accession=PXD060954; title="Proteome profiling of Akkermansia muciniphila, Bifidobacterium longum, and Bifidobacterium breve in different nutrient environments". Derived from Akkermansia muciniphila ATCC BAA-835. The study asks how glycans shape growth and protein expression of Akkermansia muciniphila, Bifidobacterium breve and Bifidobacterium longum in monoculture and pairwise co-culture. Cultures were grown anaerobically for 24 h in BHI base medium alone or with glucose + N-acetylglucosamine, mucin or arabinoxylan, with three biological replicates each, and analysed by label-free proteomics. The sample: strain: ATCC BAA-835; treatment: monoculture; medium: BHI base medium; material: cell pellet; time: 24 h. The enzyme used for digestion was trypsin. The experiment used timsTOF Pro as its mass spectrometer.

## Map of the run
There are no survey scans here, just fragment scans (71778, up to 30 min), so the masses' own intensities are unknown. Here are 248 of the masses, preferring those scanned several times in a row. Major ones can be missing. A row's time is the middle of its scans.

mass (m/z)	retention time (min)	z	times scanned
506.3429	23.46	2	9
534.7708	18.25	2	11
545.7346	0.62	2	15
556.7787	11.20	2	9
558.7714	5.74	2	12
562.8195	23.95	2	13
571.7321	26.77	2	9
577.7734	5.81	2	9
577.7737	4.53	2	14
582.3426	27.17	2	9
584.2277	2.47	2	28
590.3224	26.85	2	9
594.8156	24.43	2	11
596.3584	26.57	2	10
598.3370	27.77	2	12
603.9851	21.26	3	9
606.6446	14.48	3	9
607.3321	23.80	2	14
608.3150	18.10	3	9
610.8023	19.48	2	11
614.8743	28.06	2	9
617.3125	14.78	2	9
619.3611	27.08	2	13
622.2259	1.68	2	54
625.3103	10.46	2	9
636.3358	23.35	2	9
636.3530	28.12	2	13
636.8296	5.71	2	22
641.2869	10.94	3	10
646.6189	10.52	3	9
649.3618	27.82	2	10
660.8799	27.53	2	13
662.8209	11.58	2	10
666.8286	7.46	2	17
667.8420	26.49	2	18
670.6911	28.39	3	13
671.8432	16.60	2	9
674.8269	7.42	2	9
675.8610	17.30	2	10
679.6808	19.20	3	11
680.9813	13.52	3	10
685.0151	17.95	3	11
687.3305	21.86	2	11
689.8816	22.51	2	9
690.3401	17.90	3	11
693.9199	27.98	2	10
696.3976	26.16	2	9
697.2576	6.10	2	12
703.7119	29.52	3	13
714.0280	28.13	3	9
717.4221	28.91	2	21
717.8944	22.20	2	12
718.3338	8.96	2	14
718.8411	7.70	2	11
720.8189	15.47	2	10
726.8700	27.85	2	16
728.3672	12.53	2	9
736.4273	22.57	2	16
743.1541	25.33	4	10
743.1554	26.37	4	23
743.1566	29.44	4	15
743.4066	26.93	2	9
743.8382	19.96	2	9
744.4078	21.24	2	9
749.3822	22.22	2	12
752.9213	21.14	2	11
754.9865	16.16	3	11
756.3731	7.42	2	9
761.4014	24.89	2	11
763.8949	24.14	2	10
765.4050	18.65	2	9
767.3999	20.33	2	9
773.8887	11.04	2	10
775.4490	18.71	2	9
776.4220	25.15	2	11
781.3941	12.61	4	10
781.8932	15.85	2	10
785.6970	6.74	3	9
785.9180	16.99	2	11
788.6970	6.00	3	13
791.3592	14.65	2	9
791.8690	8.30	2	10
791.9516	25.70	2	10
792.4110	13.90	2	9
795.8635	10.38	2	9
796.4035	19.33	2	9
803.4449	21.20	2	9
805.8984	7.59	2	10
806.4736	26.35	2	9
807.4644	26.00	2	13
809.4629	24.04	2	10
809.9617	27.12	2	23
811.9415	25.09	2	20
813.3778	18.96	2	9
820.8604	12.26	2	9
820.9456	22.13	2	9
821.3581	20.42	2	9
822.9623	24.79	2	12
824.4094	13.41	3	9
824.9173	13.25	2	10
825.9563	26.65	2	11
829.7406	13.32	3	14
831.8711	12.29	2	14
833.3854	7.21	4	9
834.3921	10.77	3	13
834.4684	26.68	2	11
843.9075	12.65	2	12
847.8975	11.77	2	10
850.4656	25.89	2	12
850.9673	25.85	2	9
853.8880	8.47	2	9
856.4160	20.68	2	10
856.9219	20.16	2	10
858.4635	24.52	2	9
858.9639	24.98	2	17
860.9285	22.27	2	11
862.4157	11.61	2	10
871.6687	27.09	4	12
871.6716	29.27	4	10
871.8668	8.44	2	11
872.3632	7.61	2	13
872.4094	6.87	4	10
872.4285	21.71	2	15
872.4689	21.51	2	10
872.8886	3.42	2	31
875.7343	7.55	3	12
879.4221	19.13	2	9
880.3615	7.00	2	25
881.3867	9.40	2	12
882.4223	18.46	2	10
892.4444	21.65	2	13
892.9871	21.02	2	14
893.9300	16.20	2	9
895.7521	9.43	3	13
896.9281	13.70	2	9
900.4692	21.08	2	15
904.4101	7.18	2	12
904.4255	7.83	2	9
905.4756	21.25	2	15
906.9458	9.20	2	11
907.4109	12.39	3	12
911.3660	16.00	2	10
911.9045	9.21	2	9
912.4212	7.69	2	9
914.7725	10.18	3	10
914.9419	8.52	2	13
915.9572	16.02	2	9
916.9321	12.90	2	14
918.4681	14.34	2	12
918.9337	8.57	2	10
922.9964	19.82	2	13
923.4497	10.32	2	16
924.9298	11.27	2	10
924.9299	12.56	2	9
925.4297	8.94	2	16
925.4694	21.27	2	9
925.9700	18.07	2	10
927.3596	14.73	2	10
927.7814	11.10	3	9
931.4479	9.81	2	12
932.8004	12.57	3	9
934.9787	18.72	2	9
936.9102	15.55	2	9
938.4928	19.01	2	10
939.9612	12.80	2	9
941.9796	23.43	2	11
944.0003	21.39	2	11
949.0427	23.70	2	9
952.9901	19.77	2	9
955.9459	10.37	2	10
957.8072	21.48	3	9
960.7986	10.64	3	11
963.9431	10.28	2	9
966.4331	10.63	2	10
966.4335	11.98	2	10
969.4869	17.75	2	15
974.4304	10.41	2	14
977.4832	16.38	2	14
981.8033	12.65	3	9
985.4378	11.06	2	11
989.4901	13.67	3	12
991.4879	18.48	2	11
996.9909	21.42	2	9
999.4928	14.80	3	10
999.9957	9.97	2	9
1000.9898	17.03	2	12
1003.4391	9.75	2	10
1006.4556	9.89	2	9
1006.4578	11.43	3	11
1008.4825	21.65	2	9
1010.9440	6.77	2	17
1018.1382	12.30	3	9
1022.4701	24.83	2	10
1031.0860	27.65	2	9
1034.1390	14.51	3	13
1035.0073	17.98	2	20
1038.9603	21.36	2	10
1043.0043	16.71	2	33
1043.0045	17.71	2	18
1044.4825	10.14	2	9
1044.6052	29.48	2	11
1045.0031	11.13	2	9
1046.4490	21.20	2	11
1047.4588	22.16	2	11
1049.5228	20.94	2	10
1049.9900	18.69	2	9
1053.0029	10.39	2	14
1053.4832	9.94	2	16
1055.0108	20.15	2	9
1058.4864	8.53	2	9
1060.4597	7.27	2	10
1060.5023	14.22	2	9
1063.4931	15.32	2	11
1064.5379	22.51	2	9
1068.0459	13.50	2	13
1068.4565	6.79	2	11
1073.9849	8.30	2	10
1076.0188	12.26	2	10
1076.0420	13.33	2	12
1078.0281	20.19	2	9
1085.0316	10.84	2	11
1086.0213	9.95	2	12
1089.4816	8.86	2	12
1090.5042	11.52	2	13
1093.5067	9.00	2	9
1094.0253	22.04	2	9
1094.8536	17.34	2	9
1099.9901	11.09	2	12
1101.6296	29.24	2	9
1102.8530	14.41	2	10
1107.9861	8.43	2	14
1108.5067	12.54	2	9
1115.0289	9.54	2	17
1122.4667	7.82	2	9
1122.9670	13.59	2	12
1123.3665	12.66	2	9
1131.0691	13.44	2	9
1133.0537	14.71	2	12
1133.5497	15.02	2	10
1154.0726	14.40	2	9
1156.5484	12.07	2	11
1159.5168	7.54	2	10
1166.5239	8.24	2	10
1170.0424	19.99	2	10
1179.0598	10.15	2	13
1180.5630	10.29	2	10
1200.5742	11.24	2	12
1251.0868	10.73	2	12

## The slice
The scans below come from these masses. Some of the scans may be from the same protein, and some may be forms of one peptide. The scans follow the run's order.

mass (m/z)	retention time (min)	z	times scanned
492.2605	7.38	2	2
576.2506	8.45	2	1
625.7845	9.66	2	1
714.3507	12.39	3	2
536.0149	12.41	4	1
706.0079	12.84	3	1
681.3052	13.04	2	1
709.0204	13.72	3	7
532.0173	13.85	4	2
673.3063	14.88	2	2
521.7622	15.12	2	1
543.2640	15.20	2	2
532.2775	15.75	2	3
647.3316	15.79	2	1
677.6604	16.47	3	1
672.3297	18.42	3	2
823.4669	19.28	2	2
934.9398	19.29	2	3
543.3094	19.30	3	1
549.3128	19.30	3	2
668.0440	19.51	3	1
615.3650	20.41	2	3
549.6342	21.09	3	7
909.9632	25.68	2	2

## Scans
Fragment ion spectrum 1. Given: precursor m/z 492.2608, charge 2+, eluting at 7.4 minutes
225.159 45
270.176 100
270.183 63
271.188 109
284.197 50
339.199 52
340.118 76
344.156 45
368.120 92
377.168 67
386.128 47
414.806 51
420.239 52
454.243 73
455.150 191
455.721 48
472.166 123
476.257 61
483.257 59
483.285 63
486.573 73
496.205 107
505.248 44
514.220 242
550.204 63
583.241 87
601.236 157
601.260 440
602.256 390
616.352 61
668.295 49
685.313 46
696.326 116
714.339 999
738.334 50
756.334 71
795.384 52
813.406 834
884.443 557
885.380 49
Candidates, best first: {"VAVISHDDK": 0.99}
Ions assigned:
  270.183 b3
  284.197 int. AVI
  368.120 int. HDD
  377.168 y3
  455.150 int. SHDD
  483.257 precursor-H2O++
  514.220 y4
  583.241 y5-H2O
  601.260 y5
  696.326 y6-H2O
  714.339 y6
  795.384 y7-H2O
  813.406 y7
  884.443 y8

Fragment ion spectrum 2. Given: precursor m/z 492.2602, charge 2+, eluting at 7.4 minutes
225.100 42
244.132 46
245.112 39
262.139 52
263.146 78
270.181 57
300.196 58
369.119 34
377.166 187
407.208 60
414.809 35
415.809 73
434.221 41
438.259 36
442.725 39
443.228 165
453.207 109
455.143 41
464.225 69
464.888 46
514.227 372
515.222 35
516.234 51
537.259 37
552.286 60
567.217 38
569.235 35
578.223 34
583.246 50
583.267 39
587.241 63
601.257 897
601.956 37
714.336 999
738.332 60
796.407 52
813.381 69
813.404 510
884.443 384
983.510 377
Same precursor as scan 1 and at about the same time. Recurring here: that scan's b3, y3, y4, y5, y6, y7 and y8.
Candidates, best first: {"VAVISHDDK": 0.99}
Ions assigned:
  225.100 int. SH
  244.132 y2-H2O
  245.112 y2-NH3
  262.139 y2
  270.181 b3
  377.166 y3
  407.208 y7++
  442.725 y8++
  453.207 int. ISHD
  514.227 y4
  583.246 y5-H2O
  601.257 y5
  714.336 y6
  813.404 y7
  884.443 y8
  983.510 precursor

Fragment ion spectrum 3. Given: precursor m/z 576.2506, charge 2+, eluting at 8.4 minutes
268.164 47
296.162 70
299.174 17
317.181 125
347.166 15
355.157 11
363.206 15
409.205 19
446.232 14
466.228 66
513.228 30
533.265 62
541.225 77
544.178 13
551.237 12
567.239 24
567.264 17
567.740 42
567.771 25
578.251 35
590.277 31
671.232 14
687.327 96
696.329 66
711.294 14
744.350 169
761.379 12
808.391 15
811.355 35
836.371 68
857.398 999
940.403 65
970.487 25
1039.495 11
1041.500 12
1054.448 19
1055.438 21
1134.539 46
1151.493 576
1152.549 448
Candidates, best first: {"PNEDYSVGDR": 0.90}
Ions assigned:
  347.166 y3
  446.232 y4
  533.265 y5
  567.239 precursor-H2O++
  567.740 precursor-NH3++
  696.329 y6
  811.355 y7
  940.403 y8
  1054.448 y9
  1151.493 precursor

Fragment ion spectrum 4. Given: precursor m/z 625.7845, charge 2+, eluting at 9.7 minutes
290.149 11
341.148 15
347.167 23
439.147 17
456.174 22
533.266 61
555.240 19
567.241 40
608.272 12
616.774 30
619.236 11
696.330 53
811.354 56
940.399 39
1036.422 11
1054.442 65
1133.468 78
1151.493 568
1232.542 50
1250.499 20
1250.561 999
Against scan 3, this peptide measures about 99.07 Da heavier. The peaks in common include that scan's y3, y5, y6, y7, y8 and y9.
Candidates, best first: {"VPNEDYSVGDR": 0.99}
Ions assigned:
  341.148 int. PNE
  347.167 y3
  456.174 int. PNED
  533.266 y5
  555.240 b5
  567.241 y10-H2O++
  616.774 precursor-H2O++
  619.236 int. PNEDY
  696.330 y6
  811.354 y7
  940.399 y8
  1036.422 y9-H2O
  1054.442 y9
  1151.493 y10
  1250.561 precursor

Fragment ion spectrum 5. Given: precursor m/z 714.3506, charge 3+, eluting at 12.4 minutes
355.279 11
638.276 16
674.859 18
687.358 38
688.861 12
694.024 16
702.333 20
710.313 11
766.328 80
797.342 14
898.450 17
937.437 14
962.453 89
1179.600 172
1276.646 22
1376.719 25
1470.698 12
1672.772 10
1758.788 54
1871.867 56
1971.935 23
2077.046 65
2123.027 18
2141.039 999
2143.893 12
Candidates, best first: {"VAVISHDDKVDPVGAC[Carbamidomethyl]VGM[Oxidation]R": 0.90}
Ions assigned:
  638.276 y5
  702.333 y7-CH4SO
  766.328 y7
  898.450 y9-CH4SO
  962.453 y9
  1179.600 b11
  1276.646 b12
  1470.698 y14-CH4SO
  1758.788 y16
  1871.867 y17
  2141.039 precursor

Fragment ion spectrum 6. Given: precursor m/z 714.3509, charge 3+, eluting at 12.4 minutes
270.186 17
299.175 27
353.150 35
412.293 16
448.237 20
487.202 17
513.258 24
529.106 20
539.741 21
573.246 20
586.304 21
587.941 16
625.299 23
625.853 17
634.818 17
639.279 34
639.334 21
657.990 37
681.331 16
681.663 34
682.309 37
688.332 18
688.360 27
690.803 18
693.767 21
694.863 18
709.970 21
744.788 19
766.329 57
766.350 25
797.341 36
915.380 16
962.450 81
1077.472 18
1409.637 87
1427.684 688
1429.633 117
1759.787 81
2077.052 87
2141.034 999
Candidates, best first: {"VAVISHDDKVDPVGAC[Carbamidomethyl]VGM[Oxidation]R": 0.60}
Ions assigned:
  681.331 y19+++
  681.663 y19+++ isotope
  688.360 b13++
  766.329 y7
  962.450 y9
  1077.472 y10
  2141.034 precursor

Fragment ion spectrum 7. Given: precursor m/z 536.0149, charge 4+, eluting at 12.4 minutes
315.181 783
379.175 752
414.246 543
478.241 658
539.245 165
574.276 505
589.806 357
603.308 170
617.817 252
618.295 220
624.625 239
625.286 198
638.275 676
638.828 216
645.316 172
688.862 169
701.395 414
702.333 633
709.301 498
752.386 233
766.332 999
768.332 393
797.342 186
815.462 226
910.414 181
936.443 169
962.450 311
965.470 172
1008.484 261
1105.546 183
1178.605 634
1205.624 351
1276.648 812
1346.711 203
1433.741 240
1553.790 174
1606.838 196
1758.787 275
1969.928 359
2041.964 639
Same neutral mass as scan 5, in a different charge state and at about the same time. Recurring here: scan 5's b12, y5, y7, y9 and y16.
Candidates, best first: {"VAVISHDDKVDPVGAC[Carbamidomethyl]VGM[Oxidation]R": 0.99}
Ions assigned:
  379.175 y3
  414.246 y4-CH4SO
  478.241 y4
  539.245 y10++
  574.276 y5-CH4SO
  624.625 y17+++
  638.275 y5
  638.828 b12++
  645.316 y6-CH4SO
  702.333 y7-CH4SO
  709.301 y6
  752.386 b15++
  766.332 y7
  936.443 y17++
  962.450 y9
  1276.648 b12
  1758.787 y16
  2041.964 y19

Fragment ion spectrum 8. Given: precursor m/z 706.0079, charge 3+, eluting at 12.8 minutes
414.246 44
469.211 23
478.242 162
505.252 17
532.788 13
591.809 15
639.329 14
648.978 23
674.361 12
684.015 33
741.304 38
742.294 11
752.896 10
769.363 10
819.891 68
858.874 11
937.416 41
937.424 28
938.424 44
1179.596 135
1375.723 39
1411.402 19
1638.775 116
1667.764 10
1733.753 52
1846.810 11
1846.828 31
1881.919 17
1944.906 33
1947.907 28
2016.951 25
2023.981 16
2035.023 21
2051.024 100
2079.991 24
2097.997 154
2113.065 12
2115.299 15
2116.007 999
Candidates, best first: {"VAVISHDDKVDPVGAC[Trioxidation]VGMR": 0.35}
Ions assigned:
  469.211 y9++
  532.788 b10++
  741.304 y7
  858.874 y16-NH3++
  937.424 y9
  1179.596 b11
  1375.723 b13
  1733.753 y16
  1846.828 y17
  2016.951 y19
  2116.007 precursor

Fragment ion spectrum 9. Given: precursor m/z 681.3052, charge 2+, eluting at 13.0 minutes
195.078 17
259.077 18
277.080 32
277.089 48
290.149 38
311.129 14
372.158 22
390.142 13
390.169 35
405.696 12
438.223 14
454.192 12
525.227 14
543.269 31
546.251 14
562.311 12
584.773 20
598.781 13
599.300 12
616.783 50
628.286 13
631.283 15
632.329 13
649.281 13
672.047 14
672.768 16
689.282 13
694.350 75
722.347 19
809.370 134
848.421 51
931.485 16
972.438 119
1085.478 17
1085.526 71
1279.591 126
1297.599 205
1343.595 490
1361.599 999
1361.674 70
Candidates, best first: {"EM[Oxidation]LYDEFKDR": 0.99}
Ions assigned:
  259.077 b2-H2O
  277.089 b2
  290.149 y2
  372.158 b3-H2O
  390.169 b3
  543.269 y8++
  616.783 y9++
  694.350 y5
  809.370 y6
  972.438 y7
  1085.526 y8
  1361.599 precursor

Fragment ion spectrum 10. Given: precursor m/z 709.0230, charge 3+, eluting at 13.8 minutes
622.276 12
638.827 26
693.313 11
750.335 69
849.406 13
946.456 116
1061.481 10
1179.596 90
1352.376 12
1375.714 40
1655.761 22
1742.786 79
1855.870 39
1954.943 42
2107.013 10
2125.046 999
Against scan 5, this peptide measures about 15.98 Da lighter. The peaks in common include that scan's b11. Shifted by that mass: that scan's y7 to 750.335, y9 to 946.456, y16 to 1742.786, y17 to 1855.870.
Candidates, best first: {"VAVISHDDKVDPVGAC[Carbamidomethyl]VGMR": 0.99}
Ions assigned:
  622.276 y5
  638.827 b12++
  693.313 y6
  750.335 y7
  849.406 y8
  946.456 y9
  1061.481 y10
  1179.596 b11
  1375.714 b13
  1655.761 y15
  1742.786 y16
  1855.870 y17
  1954.943 y18
  2125.046 precursor

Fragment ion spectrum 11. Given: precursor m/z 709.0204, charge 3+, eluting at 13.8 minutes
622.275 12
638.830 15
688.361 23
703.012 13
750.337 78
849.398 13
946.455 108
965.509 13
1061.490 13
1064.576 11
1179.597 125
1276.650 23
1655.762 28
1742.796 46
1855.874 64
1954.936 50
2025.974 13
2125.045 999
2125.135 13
Same precursor as scan 10 and at about the same time. Shared peaks include that scan's y7, y8, y9, y10, y15, y16, y17 and y18.
Candidates, best first: {"VAVISHDDKVDPVGAC[Carbamidomethyl]VGMR": 0.99}
Ions assigned:
  622.275 y5
  638.830 b12++
  688.361 b13++
  703.012 precursor-H2O+++
  750.337 y7
  849.398 y8
  946.455 y9
  965.509 b9
  1061.490 y10
  1064.576 b10
  1179.597 b11
  1276.650 b12
  1655.762 y15
  1742.796 y16
  1855.874 y17
  1954.936 y18
  2025.974 y19
  2125.045 precursor

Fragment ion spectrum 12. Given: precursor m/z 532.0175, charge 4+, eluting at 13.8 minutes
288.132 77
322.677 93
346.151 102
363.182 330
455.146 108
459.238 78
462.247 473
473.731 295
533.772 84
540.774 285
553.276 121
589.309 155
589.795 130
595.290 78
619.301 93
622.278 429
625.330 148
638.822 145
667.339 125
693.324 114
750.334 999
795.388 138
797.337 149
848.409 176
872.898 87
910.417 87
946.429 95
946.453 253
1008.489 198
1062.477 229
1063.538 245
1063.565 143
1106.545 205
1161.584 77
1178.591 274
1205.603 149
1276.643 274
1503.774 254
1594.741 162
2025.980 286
The same neutral mass as scan 11, at another charge and at about the same time. Recurring here: scan 11's b12, b12++, y5, y7, y9 and y19.
Candidates, best first: {"VAVISHDDKVDPVGAC[Carbamidomethyl]VGMR": 0.90}
Ions assigned:
  346.151 y3-NH3
  363.182 y3
  455.146 int. SHDD
  459.238 b13+++
  462.247 y4
  473.731 y9++
  619.301 y17+++
  622.278 y5
  638.822 b12++
  693.324 y6
  750.334 y7
  946.453 y9
  1161.584 b11-H2O
  1276.643 b12
  1503.774 b15
  2025.980 y19

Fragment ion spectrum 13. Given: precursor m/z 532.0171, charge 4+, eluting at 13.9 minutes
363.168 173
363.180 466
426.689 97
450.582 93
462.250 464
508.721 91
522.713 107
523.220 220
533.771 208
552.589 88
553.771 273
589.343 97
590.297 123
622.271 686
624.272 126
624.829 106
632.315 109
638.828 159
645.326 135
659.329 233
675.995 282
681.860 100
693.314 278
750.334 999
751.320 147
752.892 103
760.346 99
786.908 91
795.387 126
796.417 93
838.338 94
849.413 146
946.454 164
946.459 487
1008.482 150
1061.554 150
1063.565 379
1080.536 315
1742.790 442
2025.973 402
The same neutral mass as scan 11, in a different charge state and at about the same time. Shared peaks include that scan's b12++, y5, y7, y8, y9, y16 and y19.
Candidates, best first: {"VAVISHDDKVDPVGAC[Carbamidomethyl]VGMR": 0.99}
Ions assigned:
  363.180 y3
  462.250 y4
  552.589 y15+++
  589.343 b6-H2O
  590.297 b11++
  622.271 y5
  638.828 b12++
  675.995 y19+++
  693.314 y6
  750.334 y7
  849.413 y8
  946.459 y9
  1742.790 y16
  2025.973 y19

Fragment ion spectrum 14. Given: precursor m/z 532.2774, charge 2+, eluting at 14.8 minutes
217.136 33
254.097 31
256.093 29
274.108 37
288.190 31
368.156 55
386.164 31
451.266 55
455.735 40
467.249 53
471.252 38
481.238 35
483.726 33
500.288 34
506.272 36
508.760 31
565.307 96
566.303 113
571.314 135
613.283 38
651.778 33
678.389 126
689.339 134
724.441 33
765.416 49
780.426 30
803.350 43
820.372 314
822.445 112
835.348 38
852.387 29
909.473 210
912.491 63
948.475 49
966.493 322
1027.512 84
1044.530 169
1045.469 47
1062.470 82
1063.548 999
Candidates, best first: {"PGSGSINYLR": 0.99}
Ions assigned:
  368.156 b5-H2O
  386.164 b5
  451.266 y3
  481.238 b6-H2O
  565.307 y4
  613.283 b7
  678.389 y5
  765.416 y6
  822.445 y7
  909.473 y8
  948.475 y9-H2O
  966.493 y9
  1063.548 precursor

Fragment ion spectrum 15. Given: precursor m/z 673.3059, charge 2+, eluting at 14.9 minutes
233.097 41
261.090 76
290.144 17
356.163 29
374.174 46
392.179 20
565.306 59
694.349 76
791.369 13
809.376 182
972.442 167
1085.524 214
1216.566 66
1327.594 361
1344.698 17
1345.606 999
Against scan 9, the neutral mass is about 16.00 Da lighter. The peaks in common include scan 9's y2, y5, y6, y7 and y8. Moved by the same mass: that scan's b2 to 261.090, b3 to 374.174.
Candidates, best first: {"EMLYDEFKDR": 0.99}
Ions assigned:
  233.097 a2
  261.090 b2
  290.144 y2
  356.163 b3-H2O
  374.174 b3
  392.179 int. LYD
  565.306 y4
  694.349 y5
  791.369 y6-H2O
  809.376 y6
  972.442 y7
  1085.524 y8
  1216.566 y9
  1345.606 precursor

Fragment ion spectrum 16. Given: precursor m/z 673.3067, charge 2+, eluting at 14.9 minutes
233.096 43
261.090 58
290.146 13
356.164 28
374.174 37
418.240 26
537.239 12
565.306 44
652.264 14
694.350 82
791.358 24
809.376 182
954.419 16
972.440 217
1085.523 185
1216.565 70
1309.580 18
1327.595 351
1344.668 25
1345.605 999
Same precursor as scan 15 and at about the same time. Recurring here: that scan's b3, y2, y4, y5, y6, y7, y8 and y9.
Candidates, best first: {"EMLYDEFKDR": 0.99}
Ions assigned:
  233.096 a2
  261.090 b2
  290.146 y2
  356.164 b3-H2O
  374.174 b3
  418.240 y3
  537.239 b4
  565.306 y4
  652.264 b5
  694.350 y5
  809.376 y6
  972.440 y7
  1085.523 y8
  1216.565 y9
  1345.605 precursor

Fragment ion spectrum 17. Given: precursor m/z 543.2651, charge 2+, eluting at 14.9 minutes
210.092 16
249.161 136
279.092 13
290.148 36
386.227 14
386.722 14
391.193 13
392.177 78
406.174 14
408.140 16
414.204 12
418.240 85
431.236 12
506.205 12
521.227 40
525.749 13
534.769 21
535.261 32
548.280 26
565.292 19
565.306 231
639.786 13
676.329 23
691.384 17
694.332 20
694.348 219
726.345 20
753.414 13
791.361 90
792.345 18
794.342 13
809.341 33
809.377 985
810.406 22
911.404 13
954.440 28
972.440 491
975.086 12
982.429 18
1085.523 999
Compared with scan 15, the neutral mass is about 260.08 Da lighter. Recurring here: that scan's y2, y4, y5, y6 and y7.
Candidates, best first: {"LYDEFKDR": 0.99}
Ions assigned:
  249.161 a2
  290.148 y2
  392.177 b3
  408.140 int. YDE
  418.240 y3
  521.227 b4
  548.280 y4-NH3
  565.306 y4
  676.329 y5-H2O
  694.348 y5
  791.361 y6-H2O
  792.345 y6-NH3
  809.377 y6
  911.404 b7
  954.440 y7-H2O
  972.440 y7
  1085.523 precursor

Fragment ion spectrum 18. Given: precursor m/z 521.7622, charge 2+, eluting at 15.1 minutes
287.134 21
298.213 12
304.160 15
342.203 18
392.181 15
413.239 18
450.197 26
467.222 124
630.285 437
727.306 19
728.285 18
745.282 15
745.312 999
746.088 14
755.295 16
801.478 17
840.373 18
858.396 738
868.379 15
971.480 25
Candidates, best first: {"ALIDYYER": 0.99}
Ions assigned:
  287.134 y2-NH3
  298.213 b3
  304.160 y2
  342.203 int. LID
  392.181 int. IDY
  413.239 b4
  450.197 y3-NH3
  467.222 y3
  630.285 y4
  727.306 y5-H2O
  728.285 y5-NH3
  745.312 y5
  858.396 y6
  971.480 y7

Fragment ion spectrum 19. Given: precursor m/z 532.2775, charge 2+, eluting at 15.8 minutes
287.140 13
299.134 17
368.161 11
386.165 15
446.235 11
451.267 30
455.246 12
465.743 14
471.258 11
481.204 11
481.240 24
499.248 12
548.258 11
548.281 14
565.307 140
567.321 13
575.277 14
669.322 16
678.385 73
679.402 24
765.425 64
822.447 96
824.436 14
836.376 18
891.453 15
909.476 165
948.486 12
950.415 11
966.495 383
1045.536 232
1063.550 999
The same precursor as scan 14. Shared peaks include that scan's b5, y3, y4, y5, y6, y7, y8 and y9.
Candidates, best first: {"PGSGSINYLR": 0.99}
Ions assigned:
  299.134 b4
  386.165 b5
  446.235 y8-H2O++
  451.267 y3
  455.246 y8++
  471.258 a6
  481.240 b6-H2O
  499.248 b6
  548.281 y4-NH3
  565.307 y4
  678.385 y5
  765.425 y6
  822.447 y7
  909.476 y8
  948.486 y9-H2O
  966.495 y9
  1063.550 precursor

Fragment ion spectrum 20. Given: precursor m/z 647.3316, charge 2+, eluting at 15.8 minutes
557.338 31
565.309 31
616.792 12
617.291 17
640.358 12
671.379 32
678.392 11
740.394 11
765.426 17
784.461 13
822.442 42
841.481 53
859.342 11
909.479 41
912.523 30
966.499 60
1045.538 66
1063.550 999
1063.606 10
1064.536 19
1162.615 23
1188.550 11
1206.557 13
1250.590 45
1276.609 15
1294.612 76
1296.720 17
Relative to scan 19, the neutral mass is about 230.11 Da heavier. The peaks in common include that scan's y4, y5, y6, y7, y8 and y9.
Candidates, best first: {"MVPGSGSINYLR": 0.99}
Ions assigned:
  565.309 y4
  678.392 y5
  765.426 y6
  822.442 y7
  909.479 y8
  966.499 y9
  1045.538 y10-H2O
  1063.550 y10
  1162.615 y11

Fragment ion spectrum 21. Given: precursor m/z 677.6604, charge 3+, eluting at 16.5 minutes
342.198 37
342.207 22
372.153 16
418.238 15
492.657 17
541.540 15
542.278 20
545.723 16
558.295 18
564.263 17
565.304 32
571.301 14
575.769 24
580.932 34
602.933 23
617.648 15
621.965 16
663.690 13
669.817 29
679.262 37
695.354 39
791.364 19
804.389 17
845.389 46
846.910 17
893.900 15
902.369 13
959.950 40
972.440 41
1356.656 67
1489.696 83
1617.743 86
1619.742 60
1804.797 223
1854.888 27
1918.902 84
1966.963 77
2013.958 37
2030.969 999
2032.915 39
Compared with scan 16, the neutral mass is about 685.36 Da heavier. Recurring here: that scan's y3, y4 and y7.
Candidates, best first: {"LLDAEKEM[Oxidation]LYDEFKDR": 0.90}
Ions assigned:
  342.198 b3
  418.238 y3
  542.278 b5
  565.304 y4
  791.364 y6-H2O
  845.389 y13++
  893.900 y14-H2O++
  972.440 y7
  1489.696 y11
  1804.797 y14
  2030.969 precursor

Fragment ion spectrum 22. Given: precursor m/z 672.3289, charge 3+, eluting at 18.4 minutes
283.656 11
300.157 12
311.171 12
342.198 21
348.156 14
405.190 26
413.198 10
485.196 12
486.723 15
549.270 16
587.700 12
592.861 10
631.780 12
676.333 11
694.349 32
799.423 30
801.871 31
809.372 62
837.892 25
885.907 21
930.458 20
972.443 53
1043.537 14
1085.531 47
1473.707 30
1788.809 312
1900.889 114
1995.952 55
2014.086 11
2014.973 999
Relative to scan 21, this peptide measures about 15.99 Da lighter. The peaks in common include scan 21's b3 and y7. Moved by the same mass: scan 21's y11 to 1473.707, y14 to 1788.809.
Candidates, best first: {"LLDAEKEMLYDEFKDR": 0.99}
Ions assigned:
  300.157 int. LDA
  342.198 b3
  405.190 y6++
  486.723 y7++
  676.333 y5-H2O
  694.349 y5
  799.423 b7
  801.871 y12++
  809.372 y6
  885.907 y14-H2O++
  930.458 b8
  972.443 y7
  1043.537 b9
  1085.531 y8
  1473.707 y11
  1788.809 y14
  2014.973 precursor

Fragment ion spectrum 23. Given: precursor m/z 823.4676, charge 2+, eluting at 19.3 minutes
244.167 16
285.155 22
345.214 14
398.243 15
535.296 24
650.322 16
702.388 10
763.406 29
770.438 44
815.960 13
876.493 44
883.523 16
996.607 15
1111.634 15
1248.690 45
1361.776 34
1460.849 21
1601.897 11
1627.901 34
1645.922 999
Candidates, best first: {"NAVLHDLLPTNITPK": 0.99}
Ions assigned:
  244.167 y2
  285.155 b3
  345.214 y3
  398.243 b4
  535.296 b5
  650.322 b6
  763.406 b7
  770.438 y7
  876.493 b8
  883.523 y8
  996.607 y9
  1111.634 y10
  1248.690 y11
  1361.776 y12
  1460.849 y13
  1645.922 precursor

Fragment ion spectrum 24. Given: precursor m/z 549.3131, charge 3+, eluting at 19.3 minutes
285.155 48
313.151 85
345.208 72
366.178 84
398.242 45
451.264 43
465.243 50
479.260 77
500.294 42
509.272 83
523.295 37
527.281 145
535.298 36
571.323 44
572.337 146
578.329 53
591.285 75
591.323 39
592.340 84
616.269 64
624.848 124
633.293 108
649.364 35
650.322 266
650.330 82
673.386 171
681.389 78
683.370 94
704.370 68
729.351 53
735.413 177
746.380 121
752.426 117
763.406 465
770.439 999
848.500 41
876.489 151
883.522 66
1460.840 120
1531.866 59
The same neutral mass as scan 23, in a different charge state and at about the same time. Recurring here: scan 23's b5, b6, b7, b8, y3, y7, y8 and y13.
Candidates, best first: {"NAVLHDLLPTNITPK": 0.99}
Ions assigned:
  285.155 b3
  313.151 int. PTN
  345.208 y3
  366.178 int. LHD
  398.242 b4
  465.243 int. VLHD
  479.260 int. LHDL
  527.281 int. PTNIT
  535.298 b5
  572.337 y5
  624.848 y11++
  633.293 b6-NH3
  650.322 b6
  673.386 y6
  681.389 y12++
  735.413 a7
  746.380 b7-NH3
  752.426 y7-H2O
  763.406 b7
  770.439 y7
  848.500 a8
  876.489 b8
  883.522 y8
  1460.840 y13
  1531.866 y14

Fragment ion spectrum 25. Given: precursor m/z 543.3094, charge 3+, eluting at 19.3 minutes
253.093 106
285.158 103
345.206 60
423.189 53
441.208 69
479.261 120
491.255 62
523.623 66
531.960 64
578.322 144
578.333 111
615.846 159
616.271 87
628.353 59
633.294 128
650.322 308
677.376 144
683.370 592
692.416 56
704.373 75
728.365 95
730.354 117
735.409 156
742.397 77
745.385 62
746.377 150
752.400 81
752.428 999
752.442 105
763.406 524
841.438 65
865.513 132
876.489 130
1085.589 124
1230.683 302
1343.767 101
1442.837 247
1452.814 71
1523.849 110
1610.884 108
Candidates, best first: {"NAVLHDLLPT[Dehydrated]NITPK": 0.30, "NAVLHDLLPTNIT[Dehydrated]PK": 0.05}
Localization is not certain.
Ions assigned (top candidate):
  253.093 int. HD
  285.158 b3
  479.261 int. LHDL
  615.846 y11++
  633.294 b6-NH3
  650.322 b6
  735.409 y7-NH3
  746.377 b7-NH3
  752.428 y7
  763.406 b7
  865.513 y8
  876.489 b8
  1230.683 y11
  1343.767 y12
  1442.837 y13

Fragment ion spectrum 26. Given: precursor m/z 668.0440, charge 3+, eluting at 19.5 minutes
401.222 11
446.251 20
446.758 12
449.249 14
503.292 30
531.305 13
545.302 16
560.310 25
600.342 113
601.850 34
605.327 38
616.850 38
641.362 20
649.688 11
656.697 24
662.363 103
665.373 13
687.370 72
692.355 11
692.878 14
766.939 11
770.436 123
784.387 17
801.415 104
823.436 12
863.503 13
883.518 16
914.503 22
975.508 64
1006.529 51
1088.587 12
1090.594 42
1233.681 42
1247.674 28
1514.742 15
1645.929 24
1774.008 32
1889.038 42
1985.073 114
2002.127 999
Relative to scan 23, the neutral mass is about 356.19 Da heavier. Shared peaks include scan 23's y7 and y8. Moved by the same mass: scan 23's b6 to 1006.529 (b9 here).
Candidates, best first: {"LDKNAVLHDLLPTNITPK": 0.90}
Ions assigned:
  446.251 b8++
  560.310 b10++
  616.850 b11++
  641.362 b6
  662.363 precursor-NH3+++
  665.373 b12++
  770.436 y7
  883.518 y8
  1006.529 b9
  1645.929 y15
  1774.008 y16
  1889.038 y17
  2002.127 precursor

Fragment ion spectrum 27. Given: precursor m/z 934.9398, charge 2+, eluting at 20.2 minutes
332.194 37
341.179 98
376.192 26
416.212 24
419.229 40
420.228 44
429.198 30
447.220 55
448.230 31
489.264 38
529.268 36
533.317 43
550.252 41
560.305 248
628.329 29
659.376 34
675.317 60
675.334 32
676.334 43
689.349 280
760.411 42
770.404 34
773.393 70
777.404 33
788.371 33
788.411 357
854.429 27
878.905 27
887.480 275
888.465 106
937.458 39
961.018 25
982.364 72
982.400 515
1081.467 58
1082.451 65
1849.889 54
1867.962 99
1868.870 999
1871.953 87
Candidates, best first: {"IFADLEVVPDEEYSDK": 0.90}
Ions assigned:
  332.194 b3
  419.229 a4
  429.198 int. ADLE
  447.220 b4
  560.305 b5
  689.349 b6
  770.404 b7-H2O
  788.411 b7
  887.480 b8
  982.400 y8
  1081.467 y9
  1868.870 precursor

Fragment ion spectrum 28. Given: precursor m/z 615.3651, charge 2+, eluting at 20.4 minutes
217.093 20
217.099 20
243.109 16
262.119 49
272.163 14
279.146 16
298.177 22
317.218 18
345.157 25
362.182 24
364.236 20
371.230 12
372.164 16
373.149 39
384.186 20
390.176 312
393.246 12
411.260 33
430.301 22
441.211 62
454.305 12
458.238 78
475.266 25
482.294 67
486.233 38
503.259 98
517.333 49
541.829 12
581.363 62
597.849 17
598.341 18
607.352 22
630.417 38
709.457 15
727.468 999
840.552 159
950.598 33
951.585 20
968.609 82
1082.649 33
Candidates, best first: {"FNQIPLSLAVK": 0.99}
Ions assigned:
  243.109 int. NQ
  262.119 b2
  298.177 int. PLS
  317.218 y3
  362.182 a3
  364.236 y7++
  371.230 int. SLAV
  372.164 b3-H2O
  373.149 b3-NH3
  390.176 b3
  411.260 int. IPLS
  430.301 y4
  475.266 a4
  482.294 int. PLSLA
  486.233 b4-NH3
  503.259 b4
  517.333 y5
  541.829 y10++
  581.363 int. PLSLAV
  630.417 y6
  709.457 y7-H2O
  727.468 y7
  840.552 y8
  950.598 y9-H2O
  951.585 y9-NH3
  968.609 y9
  1082.649 y10

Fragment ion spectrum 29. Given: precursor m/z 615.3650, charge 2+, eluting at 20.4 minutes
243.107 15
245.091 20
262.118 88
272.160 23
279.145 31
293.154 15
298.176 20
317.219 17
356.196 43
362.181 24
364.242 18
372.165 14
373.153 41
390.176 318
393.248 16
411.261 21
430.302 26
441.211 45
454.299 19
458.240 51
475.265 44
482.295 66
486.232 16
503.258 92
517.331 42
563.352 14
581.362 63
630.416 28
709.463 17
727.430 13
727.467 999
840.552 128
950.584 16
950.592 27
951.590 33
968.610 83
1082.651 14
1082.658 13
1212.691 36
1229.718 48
Same precursor as scan 28 and at about the same time. Shared peaks include scan 28's y4, y5, y6, y7, y7++, y8, y9 and y10.
Candidates, best first: {"FNQIPLSLAVK": 0.99}
Ions assigned:
  243.107 int. NQ
  245.091 b2-NH3
  262.118 b2
  272.160 int. SLA
  298.176 int. PLS
  317.219 y3
  362.181 a3
  364.242 y7++
  372.165 b3-H2O
  373.153 b3-NH3
  390.176 b3
  411.261 int. IPLS
  430.302 y4
  475.265 a4
  482.295 int. PLSLA
  486.232 b4-NH3
  503.258 b4
  517.331 y5
  581.362 int. PLSLAV
  630.416 y6
  709.463 y7-H2O
  727.467 y7
  840.552 y8
  950.592 y9-H2O
  951.590 y9-NH3
  968.610 y9
  1082.658 y10
  1229.718 precursor

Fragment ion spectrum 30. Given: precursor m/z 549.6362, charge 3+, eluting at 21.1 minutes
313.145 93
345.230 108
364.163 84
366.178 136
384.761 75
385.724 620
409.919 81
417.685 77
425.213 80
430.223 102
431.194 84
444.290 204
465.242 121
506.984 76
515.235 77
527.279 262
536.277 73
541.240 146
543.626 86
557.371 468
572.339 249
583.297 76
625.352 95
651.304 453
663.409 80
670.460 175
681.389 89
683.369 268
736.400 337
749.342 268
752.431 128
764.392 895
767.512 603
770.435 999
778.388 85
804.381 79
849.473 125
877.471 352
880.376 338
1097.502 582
Relative to scan 23, this peptide measures about 0.97 Da heavier. The peaks in common include scan 23's y7. Moved by the same mass: that scan's b6 to 651.304, b8 to 877.471.
Candidates, best first: {"N[Deamidated]AVLHDLLPTNITPK": 0.75, "KFGDTEAMPLLVAVR": 0.10}
The evidence is split between these peptides.
Ions assigned (top candidate):
  366.178 int. LHD
  385.724 y7++
  465.242 int. VLHD
  527.279 int. PTNIT
  536.277 b5
  543.626 precursor-H2O+++
  572.339 y5
  651.304 b6
  681.389 y12++
  752.431 y7-H2O
  764.392 b7
  770.435 y7
  849.473 a8
  877.471 b8

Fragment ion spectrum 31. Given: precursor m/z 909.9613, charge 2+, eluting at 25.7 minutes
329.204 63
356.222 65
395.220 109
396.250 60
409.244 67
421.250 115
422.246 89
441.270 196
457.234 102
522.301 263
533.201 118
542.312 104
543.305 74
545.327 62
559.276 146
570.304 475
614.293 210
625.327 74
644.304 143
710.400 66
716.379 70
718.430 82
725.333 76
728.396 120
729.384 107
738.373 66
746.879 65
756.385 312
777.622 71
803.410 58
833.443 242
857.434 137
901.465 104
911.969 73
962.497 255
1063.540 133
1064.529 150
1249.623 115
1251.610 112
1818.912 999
Candidates, best first: {"VDILEWTEDPVTFVR": 0.99}
Ions assigned:
  421.250 y3
  441.270 b4
  522.301 y4
  570.304 b5
  718.430 y6
  728.396 a6
  738.373 b6-H2O
  756.385 b6
  833.443 y7
  857.434 b7
  901.465 precursor-NH3++
  962.497 y8
  1063.540 y9
  1249.623 y10
  1818.912 precursor

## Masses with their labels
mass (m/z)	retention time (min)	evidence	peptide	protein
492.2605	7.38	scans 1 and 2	VAVISHDDK	nusA
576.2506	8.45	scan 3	PNEDYSVGDR	nusA
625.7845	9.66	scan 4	VPNEDYSVGDR	nusA
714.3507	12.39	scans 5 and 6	VAVISHDDKVDPVGAC[Carbamidomethyl]VGM[Oxidation]R	nusA
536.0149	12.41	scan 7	VAVISHDDKVDPVGAC[Carbamidomethyl]VGM[Oxidation]R	nusA
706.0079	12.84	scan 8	VAVISHDDKVDPVGAC[Trioxidation]VGMR (only a guess)	nusA, if the peptide is right
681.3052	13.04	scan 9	EM[Oxidation]LYDEFKDR	nusA
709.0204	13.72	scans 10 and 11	VAVISHDDKVDPVGAC[Carbamidomethyl]VGMR	nusA
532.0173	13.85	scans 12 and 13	VAVISHDDKVDPVGAC[Carbamidomethyl]VGMR	nusA
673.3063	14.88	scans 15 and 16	EMLYDEFKDR	nusA
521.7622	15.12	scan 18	ALIDYYER	nusA
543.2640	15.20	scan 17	LYDEFKDR	nusA
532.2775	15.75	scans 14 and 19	PGSGSINYLR	nusA
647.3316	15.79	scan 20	MVPGSGSINYLR	nusA
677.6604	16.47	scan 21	LLDAEKEM[Oxidation]LYDEFKDR	nusA
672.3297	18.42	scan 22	LLDAEKEMLYDEFKDR	nusA
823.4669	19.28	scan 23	NAVLHDLLPTNITPK	nusA
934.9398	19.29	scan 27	IFADLEVVPDEEYSDK	nusA
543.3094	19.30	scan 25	NAVLHDLLPT[Dehydrated]NITPK (only a guess)	nusA, if the peptide is right
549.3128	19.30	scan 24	NAVLHDLLPTNITPK	nusA
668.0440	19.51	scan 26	LDKNAVLHDLLPTNITPK	nusA
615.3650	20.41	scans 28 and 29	FNQIPLSLAVK	nusA
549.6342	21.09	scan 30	N[Deamidated]AVLHDLLPTNITPK (uncertain)	nusA, if the peptide is right
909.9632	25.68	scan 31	VDILEWTEDPVTFVR	nusA

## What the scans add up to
- Scans 1, 2, 3, 4, 5, 7, 9, 10, 11, 12, 13, 14, 15, 16, 17, 18, 19, 20, 21, 22, 23, 24, 26, 27, 28, 29 and 31: 15 peptides of Transcription termination/antitermination protein NusA (nusA, B2UQQ4). These scans cover residues 7-14, 38-49, 61-105, 123-138, 172-182, 240-259 and 275-289 of its 431 residues. Scans 6, 8, 25 and 30 may belong here too.